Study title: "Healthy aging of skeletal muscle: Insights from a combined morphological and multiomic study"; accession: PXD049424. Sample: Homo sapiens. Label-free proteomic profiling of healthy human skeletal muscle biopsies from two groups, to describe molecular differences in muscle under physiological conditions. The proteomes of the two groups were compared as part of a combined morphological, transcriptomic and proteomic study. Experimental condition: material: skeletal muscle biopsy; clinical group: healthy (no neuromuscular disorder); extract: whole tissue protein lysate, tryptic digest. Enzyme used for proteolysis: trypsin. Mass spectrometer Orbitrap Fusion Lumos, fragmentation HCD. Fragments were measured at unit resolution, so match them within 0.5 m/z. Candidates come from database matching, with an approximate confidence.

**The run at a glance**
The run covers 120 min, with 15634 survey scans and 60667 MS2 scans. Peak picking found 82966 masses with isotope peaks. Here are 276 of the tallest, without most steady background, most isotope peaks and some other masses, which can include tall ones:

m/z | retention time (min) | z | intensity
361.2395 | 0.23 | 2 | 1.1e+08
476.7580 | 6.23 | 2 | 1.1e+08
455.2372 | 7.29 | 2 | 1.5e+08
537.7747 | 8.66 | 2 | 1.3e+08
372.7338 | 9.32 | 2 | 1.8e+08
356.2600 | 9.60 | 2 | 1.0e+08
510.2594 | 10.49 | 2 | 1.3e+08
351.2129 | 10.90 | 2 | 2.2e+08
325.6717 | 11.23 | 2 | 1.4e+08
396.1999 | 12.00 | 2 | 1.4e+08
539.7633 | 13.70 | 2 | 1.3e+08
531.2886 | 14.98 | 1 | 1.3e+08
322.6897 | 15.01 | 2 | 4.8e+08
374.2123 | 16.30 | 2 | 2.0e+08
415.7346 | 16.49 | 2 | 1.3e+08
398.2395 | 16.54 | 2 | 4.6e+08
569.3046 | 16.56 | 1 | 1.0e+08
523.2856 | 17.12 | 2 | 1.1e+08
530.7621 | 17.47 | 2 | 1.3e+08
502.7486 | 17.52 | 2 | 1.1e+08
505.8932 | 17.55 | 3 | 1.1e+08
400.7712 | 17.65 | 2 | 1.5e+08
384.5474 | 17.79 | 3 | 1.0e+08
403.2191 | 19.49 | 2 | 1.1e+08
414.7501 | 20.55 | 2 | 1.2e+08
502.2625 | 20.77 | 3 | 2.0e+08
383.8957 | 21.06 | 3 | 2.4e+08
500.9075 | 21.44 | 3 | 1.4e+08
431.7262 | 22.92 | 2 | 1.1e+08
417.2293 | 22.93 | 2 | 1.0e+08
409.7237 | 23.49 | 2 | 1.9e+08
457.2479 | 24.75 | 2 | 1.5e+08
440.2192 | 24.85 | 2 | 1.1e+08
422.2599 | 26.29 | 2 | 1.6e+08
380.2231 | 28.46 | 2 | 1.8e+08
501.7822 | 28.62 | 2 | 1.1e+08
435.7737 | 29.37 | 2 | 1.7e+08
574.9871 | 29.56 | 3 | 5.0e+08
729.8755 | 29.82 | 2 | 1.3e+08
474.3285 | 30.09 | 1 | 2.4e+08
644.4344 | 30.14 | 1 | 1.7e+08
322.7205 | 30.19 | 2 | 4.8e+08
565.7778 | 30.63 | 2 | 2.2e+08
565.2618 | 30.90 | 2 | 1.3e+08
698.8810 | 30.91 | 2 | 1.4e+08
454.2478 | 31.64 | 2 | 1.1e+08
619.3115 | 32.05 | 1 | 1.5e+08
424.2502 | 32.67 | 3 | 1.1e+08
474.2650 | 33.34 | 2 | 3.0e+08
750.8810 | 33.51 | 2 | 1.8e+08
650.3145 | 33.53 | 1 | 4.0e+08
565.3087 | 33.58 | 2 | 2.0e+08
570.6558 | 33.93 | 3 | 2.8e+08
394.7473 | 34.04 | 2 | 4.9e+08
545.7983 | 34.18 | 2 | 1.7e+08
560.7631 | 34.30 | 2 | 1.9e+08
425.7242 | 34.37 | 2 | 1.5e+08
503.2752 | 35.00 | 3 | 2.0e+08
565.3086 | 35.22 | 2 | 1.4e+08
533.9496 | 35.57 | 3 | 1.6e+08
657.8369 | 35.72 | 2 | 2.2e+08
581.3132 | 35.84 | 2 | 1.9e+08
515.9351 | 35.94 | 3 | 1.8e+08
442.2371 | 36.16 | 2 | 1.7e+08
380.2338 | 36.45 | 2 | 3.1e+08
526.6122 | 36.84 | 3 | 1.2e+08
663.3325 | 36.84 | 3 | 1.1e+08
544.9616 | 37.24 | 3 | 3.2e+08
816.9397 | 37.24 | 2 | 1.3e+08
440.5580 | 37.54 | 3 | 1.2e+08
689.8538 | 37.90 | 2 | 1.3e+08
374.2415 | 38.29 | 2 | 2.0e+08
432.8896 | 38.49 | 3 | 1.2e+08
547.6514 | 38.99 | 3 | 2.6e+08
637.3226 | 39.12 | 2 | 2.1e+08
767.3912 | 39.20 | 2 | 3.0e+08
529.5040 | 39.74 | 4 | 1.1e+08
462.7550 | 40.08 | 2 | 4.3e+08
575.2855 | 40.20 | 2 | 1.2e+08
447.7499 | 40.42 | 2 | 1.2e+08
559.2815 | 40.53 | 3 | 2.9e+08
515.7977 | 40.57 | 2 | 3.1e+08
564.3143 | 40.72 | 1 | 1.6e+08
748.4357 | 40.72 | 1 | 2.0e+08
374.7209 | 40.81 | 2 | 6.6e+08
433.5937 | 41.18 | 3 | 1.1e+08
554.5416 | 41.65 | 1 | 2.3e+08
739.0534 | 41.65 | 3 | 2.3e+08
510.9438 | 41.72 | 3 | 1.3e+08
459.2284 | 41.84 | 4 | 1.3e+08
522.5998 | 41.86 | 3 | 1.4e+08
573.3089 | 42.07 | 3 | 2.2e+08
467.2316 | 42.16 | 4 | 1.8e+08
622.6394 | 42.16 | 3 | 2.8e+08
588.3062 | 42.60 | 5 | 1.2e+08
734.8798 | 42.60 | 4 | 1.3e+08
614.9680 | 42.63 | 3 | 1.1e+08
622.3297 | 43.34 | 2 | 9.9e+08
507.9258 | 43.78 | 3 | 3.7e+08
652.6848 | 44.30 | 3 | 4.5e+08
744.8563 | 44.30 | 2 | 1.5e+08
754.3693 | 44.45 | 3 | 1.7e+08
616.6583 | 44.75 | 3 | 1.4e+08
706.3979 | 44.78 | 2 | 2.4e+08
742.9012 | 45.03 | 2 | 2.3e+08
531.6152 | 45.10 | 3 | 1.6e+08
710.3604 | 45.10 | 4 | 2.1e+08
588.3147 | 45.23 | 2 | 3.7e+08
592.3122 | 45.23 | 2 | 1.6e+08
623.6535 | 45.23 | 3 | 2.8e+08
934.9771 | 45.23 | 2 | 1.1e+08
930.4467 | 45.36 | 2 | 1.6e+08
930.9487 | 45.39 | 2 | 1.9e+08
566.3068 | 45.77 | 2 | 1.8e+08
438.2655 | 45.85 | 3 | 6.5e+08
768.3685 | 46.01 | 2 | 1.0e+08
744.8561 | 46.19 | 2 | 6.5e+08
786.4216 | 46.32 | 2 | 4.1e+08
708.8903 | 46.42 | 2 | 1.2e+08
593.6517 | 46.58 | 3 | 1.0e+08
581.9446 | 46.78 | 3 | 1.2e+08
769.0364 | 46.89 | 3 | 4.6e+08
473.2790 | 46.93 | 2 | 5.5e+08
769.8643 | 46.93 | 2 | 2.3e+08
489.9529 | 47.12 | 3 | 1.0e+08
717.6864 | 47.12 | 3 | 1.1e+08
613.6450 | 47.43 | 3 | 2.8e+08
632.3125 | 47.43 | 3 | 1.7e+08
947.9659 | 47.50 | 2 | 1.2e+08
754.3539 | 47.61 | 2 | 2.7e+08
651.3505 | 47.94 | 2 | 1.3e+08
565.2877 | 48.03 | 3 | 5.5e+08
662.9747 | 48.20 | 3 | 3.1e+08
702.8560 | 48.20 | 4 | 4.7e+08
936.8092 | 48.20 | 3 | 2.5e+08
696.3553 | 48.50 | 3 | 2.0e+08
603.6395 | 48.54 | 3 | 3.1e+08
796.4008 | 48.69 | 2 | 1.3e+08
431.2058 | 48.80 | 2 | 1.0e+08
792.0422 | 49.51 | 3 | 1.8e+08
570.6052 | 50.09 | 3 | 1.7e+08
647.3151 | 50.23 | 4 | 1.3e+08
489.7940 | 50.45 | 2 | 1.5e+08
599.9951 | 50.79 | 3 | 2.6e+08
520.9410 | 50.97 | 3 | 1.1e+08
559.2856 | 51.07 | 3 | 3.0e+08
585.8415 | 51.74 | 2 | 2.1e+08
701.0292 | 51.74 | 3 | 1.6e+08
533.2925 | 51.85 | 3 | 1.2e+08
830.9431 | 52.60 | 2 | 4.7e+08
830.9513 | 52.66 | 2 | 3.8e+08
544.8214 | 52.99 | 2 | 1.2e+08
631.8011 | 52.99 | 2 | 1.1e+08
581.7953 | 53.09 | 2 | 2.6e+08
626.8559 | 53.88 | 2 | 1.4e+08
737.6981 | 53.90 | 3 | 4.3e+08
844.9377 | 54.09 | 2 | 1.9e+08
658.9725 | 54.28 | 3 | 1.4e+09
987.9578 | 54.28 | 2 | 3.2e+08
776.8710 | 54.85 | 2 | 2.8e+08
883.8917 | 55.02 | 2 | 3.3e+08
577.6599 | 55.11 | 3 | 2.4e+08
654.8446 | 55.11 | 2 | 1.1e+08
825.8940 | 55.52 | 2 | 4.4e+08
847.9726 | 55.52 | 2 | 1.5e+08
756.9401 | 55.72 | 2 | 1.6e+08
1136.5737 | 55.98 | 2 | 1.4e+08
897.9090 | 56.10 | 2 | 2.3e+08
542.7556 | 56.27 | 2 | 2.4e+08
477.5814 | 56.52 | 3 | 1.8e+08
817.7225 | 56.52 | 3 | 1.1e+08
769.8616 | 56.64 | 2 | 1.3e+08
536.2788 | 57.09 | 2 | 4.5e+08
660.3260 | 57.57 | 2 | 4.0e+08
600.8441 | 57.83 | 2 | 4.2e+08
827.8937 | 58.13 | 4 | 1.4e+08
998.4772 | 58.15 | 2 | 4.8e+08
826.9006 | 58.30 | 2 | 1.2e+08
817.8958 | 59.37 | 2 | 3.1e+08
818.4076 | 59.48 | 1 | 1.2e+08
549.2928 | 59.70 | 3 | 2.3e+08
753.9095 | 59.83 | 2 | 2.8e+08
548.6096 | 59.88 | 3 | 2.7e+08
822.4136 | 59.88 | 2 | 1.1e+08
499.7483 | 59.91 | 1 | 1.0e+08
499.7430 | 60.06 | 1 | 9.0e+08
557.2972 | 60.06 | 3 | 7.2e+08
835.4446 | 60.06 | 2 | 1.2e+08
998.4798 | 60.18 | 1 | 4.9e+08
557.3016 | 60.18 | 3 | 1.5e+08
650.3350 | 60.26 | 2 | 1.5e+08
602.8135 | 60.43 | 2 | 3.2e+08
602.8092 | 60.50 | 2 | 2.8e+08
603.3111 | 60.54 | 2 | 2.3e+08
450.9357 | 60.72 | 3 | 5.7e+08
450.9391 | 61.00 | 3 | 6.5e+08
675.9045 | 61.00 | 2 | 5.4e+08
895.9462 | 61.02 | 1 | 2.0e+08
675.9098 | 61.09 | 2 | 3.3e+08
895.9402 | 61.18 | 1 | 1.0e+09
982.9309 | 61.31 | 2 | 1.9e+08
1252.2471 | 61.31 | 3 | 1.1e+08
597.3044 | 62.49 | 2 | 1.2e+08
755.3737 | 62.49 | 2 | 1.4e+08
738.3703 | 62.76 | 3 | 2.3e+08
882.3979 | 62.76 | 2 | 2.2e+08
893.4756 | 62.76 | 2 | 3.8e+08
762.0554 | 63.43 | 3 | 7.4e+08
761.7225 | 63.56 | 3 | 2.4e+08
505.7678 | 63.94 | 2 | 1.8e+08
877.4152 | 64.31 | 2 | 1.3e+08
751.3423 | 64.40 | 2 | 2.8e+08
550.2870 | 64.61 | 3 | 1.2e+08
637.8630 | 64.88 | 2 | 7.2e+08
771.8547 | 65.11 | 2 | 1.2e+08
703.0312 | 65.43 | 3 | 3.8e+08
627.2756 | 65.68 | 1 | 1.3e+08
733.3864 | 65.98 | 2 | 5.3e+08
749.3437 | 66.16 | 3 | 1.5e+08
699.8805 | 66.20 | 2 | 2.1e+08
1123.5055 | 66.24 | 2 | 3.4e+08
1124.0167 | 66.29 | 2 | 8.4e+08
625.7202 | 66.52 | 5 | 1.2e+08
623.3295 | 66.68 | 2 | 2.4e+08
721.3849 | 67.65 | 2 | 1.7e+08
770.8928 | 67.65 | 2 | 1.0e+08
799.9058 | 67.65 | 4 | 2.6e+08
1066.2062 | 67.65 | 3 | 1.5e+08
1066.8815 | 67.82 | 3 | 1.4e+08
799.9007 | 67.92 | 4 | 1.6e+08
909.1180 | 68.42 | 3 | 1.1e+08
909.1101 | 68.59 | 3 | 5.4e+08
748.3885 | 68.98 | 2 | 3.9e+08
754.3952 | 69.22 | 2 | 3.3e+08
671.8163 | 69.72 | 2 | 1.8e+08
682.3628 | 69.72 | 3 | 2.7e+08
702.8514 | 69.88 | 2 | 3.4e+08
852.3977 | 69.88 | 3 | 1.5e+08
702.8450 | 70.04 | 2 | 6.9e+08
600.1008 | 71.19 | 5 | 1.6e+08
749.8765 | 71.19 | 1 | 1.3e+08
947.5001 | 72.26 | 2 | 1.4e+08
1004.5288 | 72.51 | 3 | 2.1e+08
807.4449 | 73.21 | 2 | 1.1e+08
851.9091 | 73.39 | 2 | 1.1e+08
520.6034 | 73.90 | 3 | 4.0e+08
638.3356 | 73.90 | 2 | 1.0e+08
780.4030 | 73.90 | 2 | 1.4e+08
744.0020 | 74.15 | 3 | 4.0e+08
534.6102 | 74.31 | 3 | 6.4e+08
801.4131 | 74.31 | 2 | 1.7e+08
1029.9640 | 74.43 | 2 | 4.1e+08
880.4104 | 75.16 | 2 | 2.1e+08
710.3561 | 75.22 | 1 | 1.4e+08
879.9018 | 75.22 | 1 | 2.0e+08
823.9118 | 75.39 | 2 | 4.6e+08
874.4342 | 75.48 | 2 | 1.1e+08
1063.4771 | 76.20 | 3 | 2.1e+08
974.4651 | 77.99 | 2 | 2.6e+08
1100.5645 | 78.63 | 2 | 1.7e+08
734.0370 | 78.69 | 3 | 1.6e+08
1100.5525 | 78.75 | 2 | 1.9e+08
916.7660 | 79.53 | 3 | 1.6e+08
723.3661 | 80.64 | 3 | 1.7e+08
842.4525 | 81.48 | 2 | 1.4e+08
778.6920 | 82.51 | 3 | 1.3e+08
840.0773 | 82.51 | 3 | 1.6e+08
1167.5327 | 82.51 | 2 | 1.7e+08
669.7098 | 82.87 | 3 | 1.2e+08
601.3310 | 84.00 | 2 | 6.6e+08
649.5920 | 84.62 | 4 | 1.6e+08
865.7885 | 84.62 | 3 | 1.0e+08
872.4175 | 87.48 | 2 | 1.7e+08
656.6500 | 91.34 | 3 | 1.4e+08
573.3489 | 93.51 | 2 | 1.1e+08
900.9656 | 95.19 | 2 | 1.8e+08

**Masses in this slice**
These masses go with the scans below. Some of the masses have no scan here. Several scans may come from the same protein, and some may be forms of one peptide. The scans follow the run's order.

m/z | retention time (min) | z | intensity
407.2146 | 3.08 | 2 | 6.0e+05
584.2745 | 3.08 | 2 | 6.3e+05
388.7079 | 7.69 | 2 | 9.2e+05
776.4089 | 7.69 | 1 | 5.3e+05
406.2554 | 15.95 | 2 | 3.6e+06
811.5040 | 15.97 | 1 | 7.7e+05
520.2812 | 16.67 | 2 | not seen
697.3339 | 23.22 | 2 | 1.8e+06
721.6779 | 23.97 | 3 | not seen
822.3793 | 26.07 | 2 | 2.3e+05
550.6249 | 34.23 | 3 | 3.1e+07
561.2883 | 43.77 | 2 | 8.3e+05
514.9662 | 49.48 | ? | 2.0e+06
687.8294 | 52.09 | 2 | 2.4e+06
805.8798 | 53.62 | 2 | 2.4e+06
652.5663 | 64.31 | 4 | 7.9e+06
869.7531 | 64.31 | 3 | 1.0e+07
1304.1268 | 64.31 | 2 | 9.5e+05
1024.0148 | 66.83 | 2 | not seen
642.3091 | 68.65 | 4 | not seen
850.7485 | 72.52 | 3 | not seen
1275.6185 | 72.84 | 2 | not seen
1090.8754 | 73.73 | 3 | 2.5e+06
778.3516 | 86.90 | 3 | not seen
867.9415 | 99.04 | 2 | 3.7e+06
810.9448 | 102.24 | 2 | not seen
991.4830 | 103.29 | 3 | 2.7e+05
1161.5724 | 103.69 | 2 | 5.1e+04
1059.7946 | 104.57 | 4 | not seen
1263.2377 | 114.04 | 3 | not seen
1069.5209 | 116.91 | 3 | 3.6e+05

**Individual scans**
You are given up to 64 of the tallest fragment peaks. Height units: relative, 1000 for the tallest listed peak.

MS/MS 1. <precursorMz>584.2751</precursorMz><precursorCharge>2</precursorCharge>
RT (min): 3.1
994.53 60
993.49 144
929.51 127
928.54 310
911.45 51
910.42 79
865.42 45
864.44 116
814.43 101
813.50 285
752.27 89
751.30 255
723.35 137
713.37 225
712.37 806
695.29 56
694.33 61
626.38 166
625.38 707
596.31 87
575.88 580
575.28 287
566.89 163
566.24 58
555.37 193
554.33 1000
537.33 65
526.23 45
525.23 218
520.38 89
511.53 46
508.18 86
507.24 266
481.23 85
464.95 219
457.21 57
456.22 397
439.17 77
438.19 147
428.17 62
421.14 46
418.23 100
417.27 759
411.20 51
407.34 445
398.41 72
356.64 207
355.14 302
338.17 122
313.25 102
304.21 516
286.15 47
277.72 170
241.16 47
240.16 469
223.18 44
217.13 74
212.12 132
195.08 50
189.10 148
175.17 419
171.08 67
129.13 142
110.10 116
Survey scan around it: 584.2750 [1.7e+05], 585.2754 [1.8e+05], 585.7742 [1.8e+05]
Ranking: unidentified

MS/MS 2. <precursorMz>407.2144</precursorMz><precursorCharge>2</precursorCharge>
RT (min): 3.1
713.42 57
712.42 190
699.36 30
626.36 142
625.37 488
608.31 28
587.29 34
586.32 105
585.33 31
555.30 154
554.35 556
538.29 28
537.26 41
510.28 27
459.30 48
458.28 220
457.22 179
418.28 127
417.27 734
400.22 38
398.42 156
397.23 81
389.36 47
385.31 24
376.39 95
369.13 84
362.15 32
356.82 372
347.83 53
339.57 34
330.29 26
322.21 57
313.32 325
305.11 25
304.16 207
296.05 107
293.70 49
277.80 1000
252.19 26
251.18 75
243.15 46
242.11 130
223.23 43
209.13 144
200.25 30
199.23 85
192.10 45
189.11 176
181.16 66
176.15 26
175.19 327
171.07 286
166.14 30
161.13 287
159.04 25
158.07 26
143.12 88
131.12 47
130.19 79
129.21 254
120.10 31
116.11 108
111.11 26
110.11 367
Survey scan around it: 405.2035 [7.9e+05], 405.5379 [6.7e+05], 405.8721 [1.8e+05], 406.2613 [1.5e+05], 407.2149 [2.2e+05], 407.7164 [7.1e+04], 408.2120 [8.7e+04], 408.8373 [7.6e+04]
Ranking:
- TSAHLER: 99%
Fragment assignments:
277.80,y4(2+)
417.27,y3
554.35,y4
625.37,y5
356.82,y6(2+)
110.11,immonium H
175.19,y1
313.32,y5(2+)
161.13,a2
171.07,b2-18
304.16,y2
712.42,y6
189.11,b2
398.42,prec-18(2+)
555.30,y4 M+1
626.36,y5 M+1
242.11,b3-18
418.28,y3 M+1
199.23,b4(2+)
397.23,b4
713.42,y6 M+1
537.26,y4-17
400.22,y3-17
608.31,y5-17
510.28,b5
158.07,y1-17

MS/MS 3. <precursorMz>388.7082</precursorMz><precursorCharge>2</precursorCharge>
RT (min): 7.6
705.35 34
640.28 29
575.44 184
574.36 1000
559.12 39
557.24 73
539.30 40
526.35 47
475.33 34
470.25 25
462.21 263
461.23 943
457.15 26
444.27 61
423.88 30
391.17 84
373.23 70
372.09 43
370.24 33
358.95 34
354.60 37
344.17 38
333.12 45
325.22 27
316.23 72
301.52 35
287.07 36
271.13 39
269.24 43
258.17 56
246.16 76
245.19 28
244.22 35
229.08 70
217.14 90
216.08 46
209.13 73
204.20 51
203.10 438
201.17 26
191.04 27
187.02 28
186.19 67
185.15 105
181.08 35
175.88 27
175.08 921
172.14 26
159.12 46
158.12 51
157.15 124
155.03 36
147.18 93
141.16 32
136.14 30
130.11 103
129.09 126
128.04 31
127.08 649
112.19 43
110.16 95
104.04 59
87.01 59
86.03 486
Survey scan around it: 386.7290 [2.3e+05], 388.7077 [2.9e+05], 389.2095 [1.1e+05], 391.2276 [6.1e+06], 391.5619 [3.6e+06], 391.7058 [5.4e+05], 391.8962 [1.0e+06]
Ranking:
- AMLAGSAR: 99%
Fragment assignments:
574.36,y6
461.23,y5
175.08,a2 or y1
86.03,immonium L/I
203.10,b2
462.21,y5 M+1
575.44,y6 M+1
157.15,y1-18
185.15,b2-18
246.16,y2
373.23,y4-17
104.04,immonium M
333.12,y3
705.35,y7

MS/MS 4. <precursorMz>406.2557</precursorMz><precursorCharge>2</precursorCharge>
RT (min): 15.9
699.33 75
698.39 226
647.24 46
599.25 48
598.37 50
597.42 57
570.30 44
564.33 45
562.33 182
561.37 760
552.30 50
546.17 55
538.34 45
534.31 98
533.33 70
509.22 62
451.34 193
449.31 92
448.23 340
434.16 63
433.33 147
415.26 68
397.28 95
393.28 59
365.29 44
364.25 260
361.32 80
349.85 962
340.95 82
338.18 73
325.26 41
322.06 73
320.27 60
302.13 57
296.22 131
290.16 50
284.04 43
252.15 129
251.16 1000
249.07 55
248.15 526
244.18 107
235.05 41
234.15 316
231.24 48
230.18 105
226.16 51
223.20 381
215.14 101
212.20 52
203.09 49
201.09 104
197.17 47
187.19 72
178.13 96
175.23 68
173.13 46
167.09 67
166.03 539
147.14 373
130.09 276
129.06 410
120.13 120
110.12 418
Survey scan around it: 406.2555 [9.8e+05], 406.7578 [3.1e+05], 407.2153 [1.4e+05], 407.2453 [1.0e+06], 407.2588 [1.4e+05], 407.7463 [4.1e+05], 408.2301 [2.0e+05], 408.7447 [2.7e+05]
Ranking:
- IHSLLTK: 98%
Fragment assignments:
251.16,b2
349.85,y6(2+)
561.37,y5
248.15,y2
110.12,immonium H
129.06,y1-18
223.20,a2
147.14,y1
698.39,y6
451.34,b4
562.33,y5 M+1
433.33,b4-18
230.18,y2-18
397.28,prec-18(2+)
361.32,y3
699.33,y6 M+1
338.18,b3
320.27,b3-18
564.33,b5

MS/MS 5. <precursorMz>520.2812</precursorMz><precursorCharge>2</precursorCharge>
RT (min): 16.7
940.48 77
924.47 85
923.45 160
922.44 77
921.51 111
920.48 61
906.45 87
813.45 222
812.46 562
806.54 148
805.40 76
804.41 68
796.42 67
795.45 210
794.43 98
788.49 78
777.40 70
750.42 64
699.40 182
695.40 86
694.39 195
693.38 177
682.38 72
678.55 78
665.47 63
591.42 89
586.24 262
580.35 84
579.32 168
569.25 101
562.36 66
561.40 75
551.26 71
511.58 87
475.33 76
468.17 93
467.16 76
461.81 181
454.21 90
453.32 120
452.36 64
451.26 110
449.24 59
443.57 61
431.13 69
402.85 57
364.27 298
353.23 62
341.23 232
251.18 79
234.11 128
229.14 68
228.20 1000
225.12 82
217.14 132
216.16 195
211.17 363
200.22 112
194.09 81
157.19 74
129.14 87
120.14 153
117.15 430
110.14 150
Ranking:
- VQLLHSQNT: 99%
Fragment assignments:
228.20,b2
812.46,y7
211.17,b2-17
586.24,y5
341.23,b3
813.45,y7 M+1
795.45,y7-17
216.16,y2-18
699.40,y6
923.45,y8-17
120.14,y1
110.14,immonium H
806.54,b7
234.11,y2
200.22,a2
569.25,y5-17
794.43,y7-18
591.42,b5
511.58,prec-18(2+)
924.47,y8-17 M+1
678.55,b6
788.49,b7-18
940.48,y8
682.38,y6-17
431.13,y4-18
796.42,y7-17 M+1
920.48,b8
449.24,y4

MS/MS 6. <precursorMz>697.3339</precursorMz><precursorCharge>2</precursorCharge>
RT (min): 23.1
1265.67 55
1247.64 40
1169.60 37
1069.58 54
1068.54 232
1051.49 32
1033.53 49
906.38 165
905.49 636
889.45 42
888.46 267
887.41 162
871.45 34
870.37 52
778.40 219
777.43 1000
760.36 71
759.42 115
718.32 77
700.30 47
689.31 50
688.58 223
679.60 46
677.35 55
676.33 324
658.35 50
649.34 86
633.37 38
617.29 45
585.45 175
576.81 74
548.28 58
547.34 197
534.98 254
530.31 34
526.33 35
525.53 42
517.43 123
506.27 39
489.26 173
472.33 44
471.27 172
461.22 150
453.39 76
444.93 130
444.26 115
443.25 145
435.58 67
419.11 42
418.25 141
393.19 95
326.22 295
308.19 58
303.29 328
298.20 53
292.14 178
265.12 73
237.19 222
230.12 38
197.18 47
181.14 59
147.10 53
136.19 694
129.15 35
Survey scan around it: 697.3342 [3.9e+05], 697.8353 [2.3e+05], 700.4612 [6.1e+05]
Ranking: unassigned

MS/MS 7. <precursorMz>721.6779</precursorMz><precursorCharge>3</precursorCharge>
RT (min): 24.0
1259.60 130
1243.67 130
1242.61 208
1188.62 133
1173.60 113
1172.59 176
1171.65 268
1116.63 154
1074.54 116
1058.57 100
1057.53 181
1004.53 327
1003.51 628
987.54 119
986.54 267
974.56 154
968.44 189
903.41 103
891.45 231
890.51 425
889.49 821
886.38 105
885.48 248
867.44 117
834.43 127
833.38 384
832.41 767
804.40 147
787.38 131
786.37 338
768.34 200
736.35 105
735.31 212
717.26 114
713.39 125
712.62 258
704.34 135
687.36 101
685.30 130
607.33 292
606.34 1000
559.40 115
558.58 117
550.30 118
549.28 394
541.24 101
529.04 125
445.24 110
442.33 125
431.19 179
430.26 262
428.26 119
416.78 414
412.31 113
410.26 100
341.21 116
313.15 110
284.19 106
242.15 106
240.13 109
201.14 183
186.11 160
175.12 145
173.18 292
Ranking:
- VTGTAESGTVANANGPEGPNYR selected as M+1: 99%
Fragment assignments:
606.34,y5
889.49,y8
832.41,y7
1003.51,y9
890.51,y8 M+1
416.78,y7(2+)
549.28,y4
833.38,y7 M+1
786.37,b9-18
1004.53,y9 M+1
607.33,y5 M+1
173.18,a2
430.26,b5
885.48,b10-18
735.31,y6
1242.61,y12-17
201.14,b2
1057.53,y10-17
974.56,b11
804.40,b9
175.12,y1
1188.62,y11
787.38,b9-18 M+1
685.30,b8-18
1259.60,y12
1243.67,y12-17 M+1
550.30,y4 M+1
1074.54,y10
341.21,b4-18
412.31,b5-18
445.24,y8(2+)
240.13,b3-18
736.35,y6 M+1
886.38,b10-18 M+1
903.41,b10
541.24,b6-18
1058.57,y10-17 M+1

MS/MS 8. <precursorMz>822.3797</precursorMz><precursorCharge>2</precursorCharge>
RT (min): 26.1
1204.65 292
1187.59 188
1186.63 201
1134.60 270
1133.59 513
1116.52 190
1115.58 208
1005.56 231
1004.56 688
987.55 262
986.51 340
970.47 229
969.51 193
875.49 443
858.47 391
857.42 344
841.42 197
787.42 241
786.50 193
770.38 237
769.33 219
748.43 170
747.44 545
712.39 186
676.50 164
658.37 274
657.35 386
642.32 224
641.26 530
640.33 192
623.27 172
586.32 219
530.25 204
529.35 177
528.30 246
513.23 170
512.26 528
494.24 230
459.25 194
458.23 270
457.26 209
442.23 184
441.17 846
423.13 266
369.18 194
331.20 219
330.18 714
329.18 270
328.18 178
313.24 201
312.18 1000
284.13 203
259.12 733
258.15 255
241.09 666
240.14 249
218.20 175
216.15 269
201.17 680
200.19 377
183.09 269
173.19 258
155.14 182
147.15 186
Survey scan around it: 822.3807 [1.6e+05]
Ranking: no peptide assigned

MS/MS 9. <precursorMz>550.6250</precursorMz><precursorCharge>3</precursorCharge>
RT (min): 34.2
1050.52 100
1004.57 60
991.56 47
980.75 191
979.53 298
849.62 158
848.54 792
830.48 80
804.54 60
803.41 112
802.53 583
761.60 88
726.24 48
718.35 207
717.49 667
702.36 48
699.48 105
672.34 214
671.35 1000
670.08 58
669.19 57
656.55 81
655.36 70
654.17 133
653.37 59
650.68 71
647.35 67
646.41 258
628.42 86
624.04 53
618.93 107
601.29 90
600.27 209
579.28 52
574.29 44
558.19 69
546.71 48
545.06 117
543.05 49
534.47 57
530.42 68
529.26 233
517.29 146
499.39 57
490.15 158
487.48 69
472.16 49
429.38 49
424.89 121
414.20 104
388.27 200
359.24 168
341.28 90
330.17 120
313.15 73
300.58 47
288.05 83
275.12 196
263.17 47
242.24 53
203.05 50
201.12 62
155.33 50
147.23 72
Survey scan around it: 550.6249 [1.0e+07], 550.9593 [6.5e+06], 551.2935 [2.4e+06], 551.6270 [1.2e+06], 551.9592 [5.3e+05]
Ranking:
- KAITDAAMMAEELKK: 99%
Fragment assignments:
671.35,b7
848.54,y7
717.49,y6
802.53,b8
979.53,y8
646.41,y5
529.26,b5
672.34,b7 M+1
600.27,b6
718.35,y6 M+1
388.27,y3
275.12,y2
359.24,y6(2+)
849.62,y7 M+1
490.15,y8(2+)
517.29,y4
424.89,y7(2+)
803.41,b8 M+1
618.93,y11(2+)
699.48,y6-18
414.20,b4
1050.52,y9
601.29,b6 M+1
761.60,y14(2+)
628.42,y5-18
313.15,b3
147.23,y1
530.42,b5 M+1
647.35,y5 M+1
1004.57,b10
653.37,b7-18
499.39,y4-18

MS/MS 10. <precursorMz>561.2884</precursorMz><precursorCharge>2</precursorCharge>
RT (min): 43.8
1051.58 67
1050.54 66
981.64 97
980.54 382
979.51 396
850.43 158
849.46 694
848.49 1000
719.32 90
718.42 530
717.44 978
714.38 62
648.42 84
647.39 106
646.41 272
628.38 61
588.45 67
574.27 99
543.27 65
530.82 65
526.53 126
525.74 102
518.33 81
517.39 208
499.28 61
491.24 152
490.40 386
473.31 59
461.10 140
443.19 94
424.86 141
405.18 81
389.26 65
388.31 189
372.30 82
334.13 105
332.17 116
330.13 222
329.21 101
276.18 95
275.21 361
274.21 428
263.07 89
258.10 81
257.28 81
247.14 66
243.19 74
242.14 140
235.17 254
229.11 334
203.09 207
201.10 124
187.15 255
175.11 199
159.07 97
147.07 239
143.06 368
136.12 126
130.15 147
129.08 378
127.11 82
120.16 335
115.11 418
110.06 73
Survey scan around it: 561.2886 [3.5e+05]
Compared with scan 9, the neutral mass is about 528.29 Da lighter. Recurring here: that scan's y4, y5, y6, y7, y7(2+), y8, y8(2+) and y9. Shifted by that mass: scan 9's b7 to 143.06 (b2 here), b8 to 274.21 (b3 here).
Ranking:
- AAMMAEELKK: 99%
Fragment assignments:
848.49,y7
717.44,y6
849.46,y7 M+1
718.42,y6 M+1
274.21,b3
115.11,a2
979.51,y8
490.40,y8(2+)
129.08,y1-18
143.06,b2
646.41,y5
147.07,y1
517.39,y4
388.31,y3
424.86,y7(2+)
647.39,y5 M+1
525.74,y9(2+)
518.33,y4 M+1
405.18,b4
257.28,y2-18
1050.54,y9
389.26,y3 M+1
499.28,y4-18
628.38,y5-18

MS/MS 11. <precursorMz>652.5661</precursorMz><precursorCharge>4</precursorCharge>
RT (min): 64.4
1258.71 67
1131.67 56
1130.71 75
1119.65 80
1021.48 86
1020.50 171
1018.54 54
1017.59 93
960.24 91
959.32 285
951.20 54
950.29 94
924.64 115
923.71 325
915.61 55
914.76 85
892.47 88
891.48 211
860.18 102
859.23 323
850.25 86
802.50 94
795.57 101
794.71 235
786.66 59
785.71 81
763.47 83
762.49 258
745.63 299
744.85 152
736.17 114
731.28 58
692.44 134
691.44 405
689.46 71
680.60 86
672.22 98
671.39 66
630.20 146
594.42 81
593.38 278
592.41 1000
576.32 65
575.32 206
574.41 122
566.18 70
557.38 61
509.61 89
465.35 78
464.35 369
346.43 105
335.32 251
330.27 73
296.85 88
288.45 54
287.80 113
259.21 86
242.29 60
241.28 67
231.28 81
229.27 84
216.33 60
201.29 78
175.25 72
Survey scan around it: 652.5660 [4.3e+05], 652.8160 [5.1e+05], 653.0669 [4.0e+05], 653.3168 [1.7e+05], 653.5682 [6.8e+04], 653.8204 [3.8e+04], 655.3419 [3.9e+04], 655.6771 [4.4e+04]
Ranking:
- KKMDADLSQLQTEVEEAVQEC(cam)R: 99%
Fragment assignments:
592.41,y4
691.44,y5
464.35,y3
923.71,b16(2+)
859.23,b15(2+)
959.32,b17(2+)
593.38,y4 M+1
762.49,y6
335.32,y2
794.71,b14(2+)
891.48,y7
575.32,y4-17
1020.50,y8
744.85,b13(2+)
630.20,b11(2+)
692.44,y5 M+1
574.41,b5
736.17,b13-18(2+)
287.80,b5(2+)
346.43,y5(2+)
802.50,b7
950.29,b17-18(2+)
1017.59,b9 or y17(2+)
509.61,b9(2+)
296.85,y4(2+)
892.47,y7 M+1
1021.48,y8 M+1
850.25,b15-18(2+)
680.60,b12(2+)
914.76,b16-18(2+)
229.27,a2
763.47,y6 M+1
785.71,b14-18(2+)
1119.65,y9
465.35,y3 M+1
1130.71,b10
175.25,y1
689.46,b6
566.18,b10(2+)
1258.71,b11
576.32,y4-17 M+1
557.38,b5-17
1131.67,b10 M+1

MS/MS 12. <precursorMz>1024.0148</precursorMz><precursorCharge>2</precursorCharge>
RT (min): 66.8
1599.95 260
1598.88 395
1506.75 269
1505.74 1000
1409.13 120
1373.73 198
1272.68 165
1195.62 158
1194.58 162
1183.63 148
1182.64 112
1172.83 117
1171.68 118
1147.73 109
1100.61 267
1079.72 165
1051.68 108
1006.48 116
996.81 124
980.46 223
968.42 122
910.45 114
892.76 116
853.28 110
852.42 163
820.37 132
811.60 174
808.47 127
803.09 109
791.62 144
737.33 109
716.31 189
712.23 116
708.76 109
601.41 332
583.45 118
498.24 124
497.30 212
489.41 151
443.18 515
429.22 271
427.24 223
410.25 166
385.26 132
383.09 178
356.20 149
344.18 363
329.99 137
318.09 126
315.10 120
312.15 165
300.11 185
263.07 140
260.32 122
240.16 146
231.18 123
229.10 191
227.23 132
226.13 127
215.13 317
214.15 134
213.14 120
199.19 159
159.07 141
Ranking:
- VDIDVPDVDVQGPDWHLK: 90%
Fragment assignments:
1505.74,y13
443.18,b4
215.13,b2
1506.75,y13 M+1
980.46,y8
300.11,a3
852.42,y7
1194.58,y10
159.07,immonium W
968.42,b9
260.32,y2
583.45,y4
853.28,y7 M+1
803.09,y14(2+)

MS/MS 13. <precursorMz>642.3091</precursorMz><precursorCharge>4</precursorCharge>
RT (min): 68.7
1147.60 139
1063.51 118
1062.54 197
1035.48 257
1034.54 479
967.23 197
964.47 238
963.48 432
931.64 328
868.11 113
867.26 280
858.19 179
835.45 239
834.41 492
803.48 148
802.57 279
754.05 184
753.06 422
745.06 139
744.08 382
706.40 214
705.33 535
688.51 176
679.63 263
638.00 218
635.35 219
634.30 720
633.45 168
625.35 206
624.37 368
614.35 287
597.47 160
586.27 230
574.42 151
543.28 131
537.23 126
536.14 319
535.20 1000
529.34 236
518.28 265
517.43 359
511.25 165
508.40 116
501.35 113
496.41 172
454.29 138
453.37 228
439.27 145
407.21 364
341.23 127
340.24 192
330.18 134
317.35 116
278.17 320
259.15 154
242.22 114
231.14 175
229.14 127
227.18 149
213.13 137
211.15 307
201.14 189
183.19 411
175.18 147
Ranking:
- KKM(ox)DADLSQLQTEVEEAVQECR: 99%
Fragment assignments:
535.20,y4
634.30,y5
705.33,y6 or b6
834.41,y7
963.48,y8
753.06,b13(2+)
744.08,b13-18(2+)
407.21,y3
517.43,b9(2+)
931.64,y16(2+) or b16(2+)
278.17,y2
536.14,y4 M+1
867.26,b15(2+)
802.57,b14(2+)
835.45,y7 M+1
964.47,y8 M+1
453.37,b8(2+)
635.35,y5 M+1
1062.54,y9
967.23,b17(2+)
688.51,b12(2+)
175.18,y1
229.14,a2
1063.51,y9 M+1
501.35,b4-18

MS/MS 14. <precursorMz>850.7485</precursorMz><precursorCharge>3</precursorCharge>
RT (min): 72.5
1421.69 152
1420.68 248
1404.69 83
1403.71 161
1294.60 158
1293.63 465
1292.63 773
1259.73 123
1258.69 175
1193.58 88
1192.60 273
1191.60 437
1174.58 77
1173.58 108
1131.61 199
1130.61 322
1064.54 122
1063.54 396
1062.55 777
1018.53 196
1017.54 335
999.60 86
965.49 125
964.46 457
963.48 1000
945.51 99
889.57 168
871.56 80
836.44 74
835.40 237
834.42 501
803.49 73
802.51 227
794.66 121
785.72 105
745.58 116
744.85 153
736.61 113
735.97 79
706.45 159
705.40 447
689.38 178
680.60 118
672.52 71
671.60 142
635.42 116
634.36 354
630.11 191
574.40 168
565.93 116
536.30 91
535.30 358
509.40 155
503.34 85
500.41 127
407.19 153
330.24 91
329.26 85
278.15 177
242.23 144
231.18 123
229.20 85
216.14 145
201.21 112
Relative to scan 11, this peptide measures about 57.01 Da lighter. Shared peaks include that scan's b9(2+), b10, b10(2+), b11, b11(2+), b12(2+), b13(2+) and b14(2+). Shifted by that mass: that scan's y2 to 278.15, y3 to 407.19, y4 to 535.30, y5 to 634.36, y6 to 705.40.
Ranking:
- KKMDADLSQLQTEVEEAVQECR: 99%
Fragment assignments:
963.48,y8
1062.55,y9
1292.63,y11
834.42,y7
1293.63,y11 M+1
964.46,y8 M+1
705.40,y6
1191.60,y10
1063.54,y9 M+1
535.30,y4
634.36,y5
1017.54,b9
1130.61,b10
1192.60,y10 M+1
1420.68,y12
835.40,y7 M+1
802.51,b7
1131.61,b10 M+1
1018.53,b9 M+1
630.11,b11(2+)
689.38,b6
278.15,y2
1258.69,b11
889.57,b8
574.40,b5
1403.71,y12-17
706.45,y6 M+1
509.40,b9(2+)
407.19,y3
744.85,b13(2+)
1421.69,y12 M+1
671.60,b12-18(2+)
1259.73,b11 M+1
794.66,b14(2+)
680.60,b12(2+)
635.42,y5 M+1
565.93,b10(2+)
1173.58,y10-18
945.51,y8-18
536.30,y4 M+1
999.60,b9-18 or b18-18(2+)
229.20,a2
503.34,b4
1404.69,y12-17 M+1
871.56,b8-18
735.97,b13-18(2+)
803.49,b7 M+1

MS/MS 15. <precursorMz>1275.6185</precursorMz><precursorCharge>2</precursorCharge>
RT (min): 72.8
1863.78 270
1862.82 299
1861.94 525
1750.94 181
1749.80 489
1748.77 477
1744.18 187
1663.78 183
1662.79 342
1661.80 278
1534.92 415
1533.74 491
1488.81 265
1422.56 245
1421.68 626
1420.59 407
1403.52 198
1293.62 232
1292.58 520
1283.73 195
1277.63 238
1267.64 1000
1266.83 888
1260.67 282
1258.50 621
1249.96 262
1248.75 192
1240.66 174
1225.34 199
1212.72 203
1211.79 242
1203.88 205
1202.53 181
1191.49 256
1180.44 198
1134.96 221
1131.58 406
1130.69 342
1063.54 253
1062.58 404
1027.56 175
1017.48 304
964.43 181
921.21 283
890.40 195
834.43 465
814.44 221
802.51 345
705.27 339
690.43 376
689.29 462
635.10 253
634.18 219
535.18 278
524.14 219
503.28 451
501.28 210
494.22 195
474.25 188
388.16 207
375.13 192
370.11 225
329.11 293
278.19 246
Same neutral mass as scan 14, at another charge and at about the same time. Shared peaks include that scan's y4, y5, y6, y7, y9, y10, y11 and y12.
Ranking:
- KKMDADLSQLQTEVEEAVQECR: 99%
Fragment assignments:
1266.83,prec-18(2+)
1258.50,b11
1861.94,y16
1292.58,y11
1533.74,y13
1749.80,y15 M+1
1748.77,y15
834.43,y7
689.29,b6
503.28,b4
1534.92,y13 M+1
1420.59,y12
1062.58,y9
802.51,b7
1662.79,y14 M+1
1130.69,b10
705.27,y6
1017.48,b9
1862.82,y16 M+1
1661.80,y14
535.18,y4
1488.81,b13
1191.49,y10
1063.54,y9 M+1
278.19,y2
1211.79,y21(2+)
1293.62,y11 M+1
370.11,b3-18
634.18,y5
388.16,b3
1403.52,y12-17
1202.53,y21-18(2+)
1240.66,b11-18

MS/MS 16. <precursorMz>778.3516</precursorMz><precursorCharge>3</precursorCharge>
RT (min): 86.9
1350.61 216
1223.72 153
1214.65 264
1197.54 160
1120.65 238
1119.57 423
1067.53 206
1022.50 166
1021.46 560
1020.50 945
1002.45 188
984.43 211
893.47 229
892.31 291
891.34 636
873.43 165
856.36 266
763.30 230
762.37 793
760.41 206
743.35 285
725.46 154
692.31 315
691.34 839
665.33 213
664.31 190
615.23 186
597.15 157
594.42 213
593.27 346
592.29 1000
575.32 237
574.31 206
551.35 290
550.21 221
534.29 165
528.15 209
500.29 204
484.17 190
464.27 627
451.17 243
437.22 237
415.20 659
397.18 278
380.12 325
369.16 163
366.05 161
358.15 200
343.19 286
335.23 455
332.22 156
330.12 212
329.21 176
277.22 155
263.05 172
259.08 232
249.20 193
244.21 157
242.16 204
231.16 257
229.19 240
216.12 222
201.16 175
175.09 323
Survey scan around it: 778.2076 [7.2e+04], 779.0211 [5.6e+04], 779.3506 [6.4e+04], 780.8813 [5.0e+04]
Relative to scan 11, the neutral mass is about 274.20 Da lighter. Shared peaks include that scan's y2, y3, y4, y5, y6, y7, y8 and y9. Moved by the same mass: scan 11's b6 to 415.20 (b4 here), b7 to 528.15 (b5 here), b10 to 856.36 (b8 here), b11 to 984.43 (b9 here).
Ranking:
- MD(-h2o)ADLSQLQTEVEEAVQEC(cam)R: 70%
- MDAD(-h2o)LSQLQTEVEEAVQEC(cam)R: 15%
- anything else: 15%
The fragments leave the site open.
Fragment assignments, taking the likeliest candidate:
592.29,y4
1020.50,y8
691.34,y5
762.37,y6
415.20,b4
891.34,y7
464.27,y3
1021.46,y8 M+1
335.23,y2
1119.57,y9
593.27,y4 M+1
175.09,y1
692.31,y5 M+1
892.31,y7 M+1
743.35,b7
397.18,b4-18
856.36,b8
1214.65,b11
229.19,b2
1120.65,y9 M+1
575.32,y4-17
763.30,y6 M+1
984.43,b9
528.15,b5
574.31,y4-18
1067.53,b10-18
500.29,a5
1002.45,y8-18
615.23,b6
201.16,a2
534.29,b10-18(2+)
873.43,y7-18

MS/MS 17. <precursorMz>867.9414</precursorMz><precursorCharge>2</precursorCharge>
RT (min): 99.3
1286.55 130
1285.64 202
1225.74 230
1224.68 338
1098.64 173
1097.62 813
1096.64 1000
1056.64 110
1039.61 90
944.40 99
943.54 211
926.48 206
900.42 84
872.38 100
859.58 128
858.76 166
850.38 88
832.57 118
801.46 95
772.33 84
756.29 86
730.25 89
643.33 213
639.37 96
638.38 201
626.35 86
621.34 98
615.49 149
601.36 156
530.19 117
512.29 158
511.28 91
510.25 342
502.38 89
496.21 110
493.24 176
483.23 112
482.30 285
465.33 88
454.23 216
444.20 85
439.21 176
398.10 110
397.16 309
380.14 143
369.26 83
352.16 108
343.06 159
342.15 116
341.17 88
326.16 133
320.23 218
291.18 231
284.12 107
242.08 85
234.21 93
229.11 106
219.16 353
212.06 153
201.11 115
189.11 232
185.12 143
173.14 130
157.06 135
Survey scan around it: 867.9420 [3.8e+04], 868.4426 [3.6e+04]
Ranking: no confident match

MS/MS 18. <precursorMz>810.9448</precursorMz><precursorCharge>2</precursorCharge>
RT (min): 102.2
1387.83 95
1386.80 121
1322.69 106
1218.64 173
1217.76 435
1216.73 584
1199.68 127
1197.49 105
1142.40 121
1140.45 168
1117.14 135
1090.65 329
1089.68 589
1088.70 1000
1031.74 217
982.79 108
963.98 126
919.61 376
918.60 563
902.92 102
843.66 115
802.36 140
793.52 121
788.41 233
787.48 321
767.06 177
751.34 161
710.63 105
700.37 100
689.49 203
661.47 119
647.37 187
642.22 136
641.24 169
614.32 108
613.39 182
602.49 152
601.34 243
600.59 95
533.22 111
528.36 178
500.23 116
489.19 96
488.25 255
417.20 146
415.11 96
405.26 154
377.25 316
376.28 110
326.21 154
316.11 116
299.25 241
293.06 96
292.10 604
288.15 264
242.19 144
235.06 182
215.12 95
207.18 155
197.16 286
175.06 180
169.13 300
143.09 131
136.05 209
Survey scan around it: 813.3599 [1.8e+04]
Ranking:
- YAGLQGLMSVLAEIR: 99%
Fragment assignments:
1088.70,y10
292.10,b3
1089.68,y10 M+1
1216.73,y11
918.60,y8
1217.76,y11 M+1
919.61,y8 M+1
787.48,y7
377.25,a4
288.15,y2
488.25,y4
601.34,y5
235.06,b2
175.06,y1
207.18,a2
405.26,b4
417.20,y3
1386.80,y13
533.22,b5
700.37,y6
489.19,y4 M+1
1387.83,y13 M+1

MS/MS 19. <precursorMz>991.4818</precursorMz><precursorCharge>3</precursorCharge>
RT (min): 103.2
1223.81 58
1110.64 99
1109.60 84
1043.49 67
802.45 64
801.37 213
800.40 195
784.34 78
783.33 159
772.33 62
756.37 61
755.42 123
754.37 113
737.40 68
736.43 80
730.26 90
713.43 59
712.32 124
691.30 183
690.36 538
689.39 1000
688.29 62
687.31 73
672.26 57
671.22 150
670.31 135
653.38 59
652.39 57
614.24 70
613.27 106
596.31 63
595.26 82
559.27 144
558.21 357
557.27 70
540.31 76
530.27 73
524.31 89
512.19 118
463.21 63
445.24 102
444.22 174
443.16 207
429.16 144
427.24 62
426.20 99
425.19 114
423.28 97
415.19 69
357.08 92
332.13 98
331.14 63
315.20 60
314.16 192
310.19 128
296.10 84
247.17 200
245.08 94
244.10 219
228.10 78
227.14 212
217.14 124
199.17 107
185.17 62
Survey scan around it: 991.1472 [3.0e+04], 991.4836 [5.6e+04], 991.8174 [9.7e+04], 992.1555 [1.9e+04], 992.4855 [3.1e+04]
Ranking:
- GWISEN(deam)IPIVITTEPTDDTTVPESEDL: 60%
- GWISENIPIVITTEPTDDTTVPESEDL selected as M+1: 25%
- anything else: 15%
Deamidation and a 13C precursor both add about 1 Da.
Fragment assignments, taking the likeliest candidate:
689.39,y6
690.36,y6 M+1
244.10,b2
801.37,b7
247.17,y2
783.33,b7-18
671.22,b6-17 or y6-18
670.31,b6-18
1110.64,b10
357.08,b3
802.45,b7 M+1
463.21,y4
1223.81,b11

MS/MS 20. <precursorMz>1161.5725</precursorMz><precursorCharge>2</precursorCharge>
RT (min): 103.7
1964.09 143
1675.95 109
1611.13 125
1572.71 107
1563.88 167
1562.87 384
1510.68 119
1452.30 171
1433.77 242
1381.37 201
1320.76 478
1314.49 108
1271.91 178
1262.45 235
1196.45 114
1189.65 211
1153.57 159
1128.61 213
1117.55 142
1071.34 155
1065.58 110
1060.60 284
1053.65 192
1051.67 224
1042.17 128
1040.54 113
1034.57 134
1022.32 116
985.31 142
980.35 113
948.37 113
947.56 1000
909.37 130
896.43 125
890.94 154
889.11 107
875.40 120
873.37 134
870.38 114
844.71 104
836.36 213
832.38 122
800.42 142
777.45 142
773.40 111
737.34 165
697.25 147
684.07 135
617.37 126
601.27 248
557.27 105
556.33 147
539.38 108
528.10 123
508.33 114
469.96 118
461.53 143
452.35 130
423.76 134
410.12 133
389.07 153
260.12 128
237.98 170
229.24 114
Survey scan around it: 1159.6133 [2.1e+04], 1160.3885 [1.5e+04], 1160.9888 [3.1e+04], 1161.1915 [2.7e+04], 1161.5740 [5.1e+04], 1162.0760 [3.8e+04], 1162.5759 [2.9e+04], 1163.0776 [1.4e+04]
Ranking:
- LDC(cam)SGNLELMELPFELSNLK: 99%
Fragment assignments:
947.56,y8
1320.76,y11
1562.87,y13
1060.60,y9
1433.77,y12
1262.45,b11
1189.65,y10
1563.88,y13 M+1
389.07,b3
556.33,y5-18
260.12,y2
832.38,y7-18
229.24,b2
948.37,y8 M+1
1675.95,y14

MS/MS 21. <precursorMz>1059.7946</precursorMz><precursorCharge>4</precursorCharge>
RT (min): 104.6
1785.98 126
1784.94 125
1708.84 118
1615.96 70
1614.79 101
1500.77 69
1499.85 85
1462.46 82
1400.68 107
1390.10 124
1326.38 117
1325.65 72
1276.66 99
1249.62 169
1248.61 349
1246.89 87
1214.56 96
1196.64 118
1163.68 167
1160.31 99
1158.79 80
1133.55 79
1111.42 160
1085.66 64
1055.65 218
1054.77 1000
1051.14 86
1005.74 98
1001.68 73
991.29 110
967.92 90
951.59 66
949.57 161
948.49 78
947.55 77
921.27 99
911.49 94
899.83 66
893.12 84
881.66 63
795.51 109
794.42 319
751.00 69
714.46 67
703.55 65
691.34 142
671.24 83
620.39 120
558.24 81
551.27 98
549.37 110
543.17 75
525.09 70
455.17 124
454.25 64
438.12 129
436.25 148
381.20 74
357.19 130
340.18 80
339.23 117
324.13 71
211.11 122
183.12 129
Ranking:
- GHLQIAACPNQDPLQGTTGLIPLLGIDVWEHAYYLQYK: 99%
Fragment assignments:
1054.77,y17(2+)
1248.61,b12
794.42,b8
1249.62,b12 M+1
949.57,y15(2+)
436.25,b4
691.34,b7
438.12,y3
1785.98,y14 M+1
1784.94,y14
1390.10,y24(2+)
620.39,b6
1196.64,y9-18 or y20(2+)
549.37,b5
795.51,b8 M+1
1400.68,y10
1614.79,y12
551.27,y4
1214.56,y9
1246.89,y21(2+)
1499.85,y11
893.12,y14(2+)
1158.79,y19-18(2+)
1133.55,b11
948.49,y7
543.17,y8(2+)
1325.65,y23(2+)
1615.96,y12 M+1
1500.77,y11 M+1
714.46,y5
1085.66,y8

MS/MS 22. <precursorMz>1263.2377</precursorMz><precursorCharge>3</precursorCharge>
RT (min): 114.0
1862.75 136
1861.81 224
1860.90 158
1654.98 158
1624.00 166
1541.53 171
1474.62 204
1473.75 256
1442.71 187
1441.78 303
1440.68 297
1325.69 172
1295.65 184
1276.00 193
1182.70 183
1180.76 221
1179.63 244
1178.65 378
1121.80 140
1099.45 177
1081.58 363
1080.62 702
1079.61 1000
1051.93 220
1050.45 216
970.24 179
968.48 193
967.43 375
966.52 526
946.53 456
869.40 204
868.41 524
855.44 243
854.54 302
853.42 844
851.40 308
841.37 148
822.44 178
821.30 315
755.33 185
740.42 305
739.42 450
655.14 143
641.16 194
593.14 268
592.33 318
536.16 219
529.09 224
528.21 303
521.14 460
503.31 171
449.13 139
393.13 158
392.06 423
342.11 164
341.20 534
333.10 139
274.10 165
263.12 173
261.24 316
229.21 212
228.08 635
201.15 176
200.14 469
Ranking:
- NILPDEGEPTDEETTGDISDSMDFVLLNFAEMNK selected as M+1: 80%
- N(deam)ILPDEGEPTDEETTGDISDSMDFVLLNFAEMNK: 5%
- anything else: 15%
Deamidation and a 13C precursor both add about 1 Da.
Fragment assignments, taking the likeliest candidate:
1079.61,y9
853.42,y7
1080.62,y9 M+1
228.08,b2
341.20,b3
966.52,y8
868.41,b8
200.14,a2
521.14,y4
739.42,b7 or y6
392.06,y3
1178.65,y10
967.43,y8 M+1
592.33,y5
261.24,y2
851.40,b8-17
1441.78,y12 M+1
854.54,y7 M+1
1440.68,y12
1179.63,y10 M+1
1861.81,y16 M+1
869.40,b8 M+1
1099.45,b21-18(2+)
1325.69,y11
503.31,y4-18
1860.90,y16
393.13,y3 M+1

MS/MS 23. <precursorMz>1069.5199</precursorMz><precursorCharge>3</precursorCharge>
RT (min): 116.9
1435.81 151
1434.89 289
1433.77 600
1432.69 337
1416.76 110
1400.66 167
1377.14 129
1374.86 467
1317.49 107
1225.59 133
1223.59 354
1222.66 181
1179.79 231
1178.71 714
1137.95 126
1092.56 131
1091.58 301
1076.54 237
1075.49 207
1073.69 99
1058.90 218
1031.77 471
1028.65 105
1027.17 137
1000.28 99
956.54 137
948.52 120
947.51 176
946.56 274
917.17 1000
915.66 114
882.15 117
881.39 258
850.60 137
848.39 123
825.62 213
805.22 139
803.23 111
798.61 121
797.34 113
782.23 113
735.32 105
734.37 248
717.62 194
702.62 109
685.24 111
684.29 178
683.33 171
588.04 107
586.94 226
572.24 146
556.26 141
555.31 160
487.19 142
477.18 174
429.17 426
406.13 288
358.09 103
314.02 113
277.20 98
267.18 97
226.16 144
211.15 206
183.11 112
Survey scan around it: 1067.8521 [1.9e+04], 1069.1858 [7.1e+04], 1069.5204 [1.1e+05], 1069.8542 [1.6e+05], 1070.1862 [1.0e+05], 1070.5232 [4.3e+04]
Ranking:
- MYPTDDSAPLPAGTLDQPLFEVIQ(deam)EAMQK: 80%
- anything else: 20%
Fragment assignments:
1433.77,y12
1223.59,y10
1091.58,b10
1434.89,y12 M+1
881.39,b8
1076.54,y9
1058.90,y19(2+)
717.62,y12(2+)
947.51,y8
477.18,y4
1092.56,b10 M+1
848.39,y7
948.52,y8 M+1
1416.76,y12-17
735.32,y6
277.20,b2-18
267.18,a2

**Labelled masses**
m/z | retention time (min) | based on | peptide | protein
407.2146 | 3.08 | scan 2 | TSAHLER | MYH7 (or a close relative)
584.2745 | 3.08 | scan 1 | unlabelled | -
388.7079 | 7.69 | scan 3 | AMLAGSAR | MYOZ3
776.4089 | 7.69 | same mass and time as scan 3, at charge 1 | AMLAGSAR | MYOZ3
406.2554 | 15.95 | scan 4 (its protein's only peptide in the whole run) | IHSLLTK | VWA3A (rests on one peptide)
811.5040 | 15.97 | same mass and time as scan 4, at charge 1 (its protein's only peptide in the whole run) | IHSLLTK | VWA3A (rests on one peptide)
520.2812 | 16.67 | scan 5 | VQLLHSQNT | MYH7 (or a close relative)
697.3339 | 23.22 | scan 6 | unlabelled | -
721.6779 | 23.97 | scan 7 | VTGTAESGTVANANGPEGPNYR selected as M+1 | MYOZ3
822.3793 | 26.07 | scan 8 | unlabelled | -
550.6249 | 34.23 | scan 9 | KAITDAAMMAEELKK | MYH7 (or a close relative)
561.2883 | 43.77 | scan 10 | AAMMAEELKK | MYH7 (or a close relative)
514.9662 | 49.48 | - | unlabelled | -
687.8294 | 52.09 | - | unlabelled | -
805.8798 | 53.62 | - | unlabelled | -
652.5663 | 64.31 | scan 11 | KKMDADLSQLQTEVEEAVQEC(cam)R | MYH7
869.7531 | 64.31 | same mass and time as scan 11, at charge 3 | KKMDADLSQLQTEVEEAVQEC(cam)R | MYH7
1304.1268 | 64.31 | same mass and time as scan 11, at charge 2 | KKMDADLSQLQTEVEEAVQEC(cam)R | MYH7
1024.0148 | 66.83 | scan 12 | VDIDVPDVDVQGPDWHLK | -
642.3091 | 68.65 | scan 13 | KKM(ox)DADLSQLQTEVEEAVQECR | MYH7
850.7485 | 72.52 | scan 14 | KKMDADLSQLQTEVEEAVQECR | MYH7
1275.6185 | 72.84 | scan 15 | KKMDADLSQLQTEVEEAVQECR | MYH7
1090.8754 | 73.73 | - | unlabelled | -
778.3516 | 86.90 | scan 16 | MD(-h2o)ADLSQLQTEVEEAVQEC(cam)R (site uncertain) | MYH7
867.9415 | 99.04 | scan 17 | unlabelled | -
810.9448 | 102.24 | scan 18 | YAGLQGLMSVLAEIR | AGL
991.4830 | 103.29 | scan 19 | GWISEN(deam)IPIVITTEPTDDTTVPESEDL (uncertain) | MYOZ2
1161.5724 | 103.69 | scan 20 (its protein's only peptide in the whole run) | LDC(cam)SGNLELMELPFELSNLK | LRRC2 (rests on one peptide)
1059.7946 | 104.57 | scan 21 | GHLQIAACPNQDPLQGTTGLIPLLGIDVWEHAYYLQYK | SOD2
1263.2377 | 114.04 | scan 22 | NILPDEGEPTDEETTGDISDSMDFVLLNFAEMNK selected as M+1 (uncertain) | VPS35
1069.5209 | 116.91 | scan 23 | MYPTDDSAPLPAGTLDQPLFEVIQ(deam)EAMQK (uncertain) | AGL, if the peptide is right

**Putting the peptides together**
- Scans 2, 5, 9, 10, 11, 13, 14, 15 and 16: 6 peptides of Myosin-7 (MYH7, P12883). These scans cover residues 1713-1721, 1728-1749, 1757-1771 and 1775-1781 of its 1935 residues. 4 of the peptides could also come from a close relative.
- Scans 3 and 7: 2 peptides of Myozenin-3 (MYOZ3, Q8TDC0). These scans cover residues 72-79 and 82-103 of its 251 residues.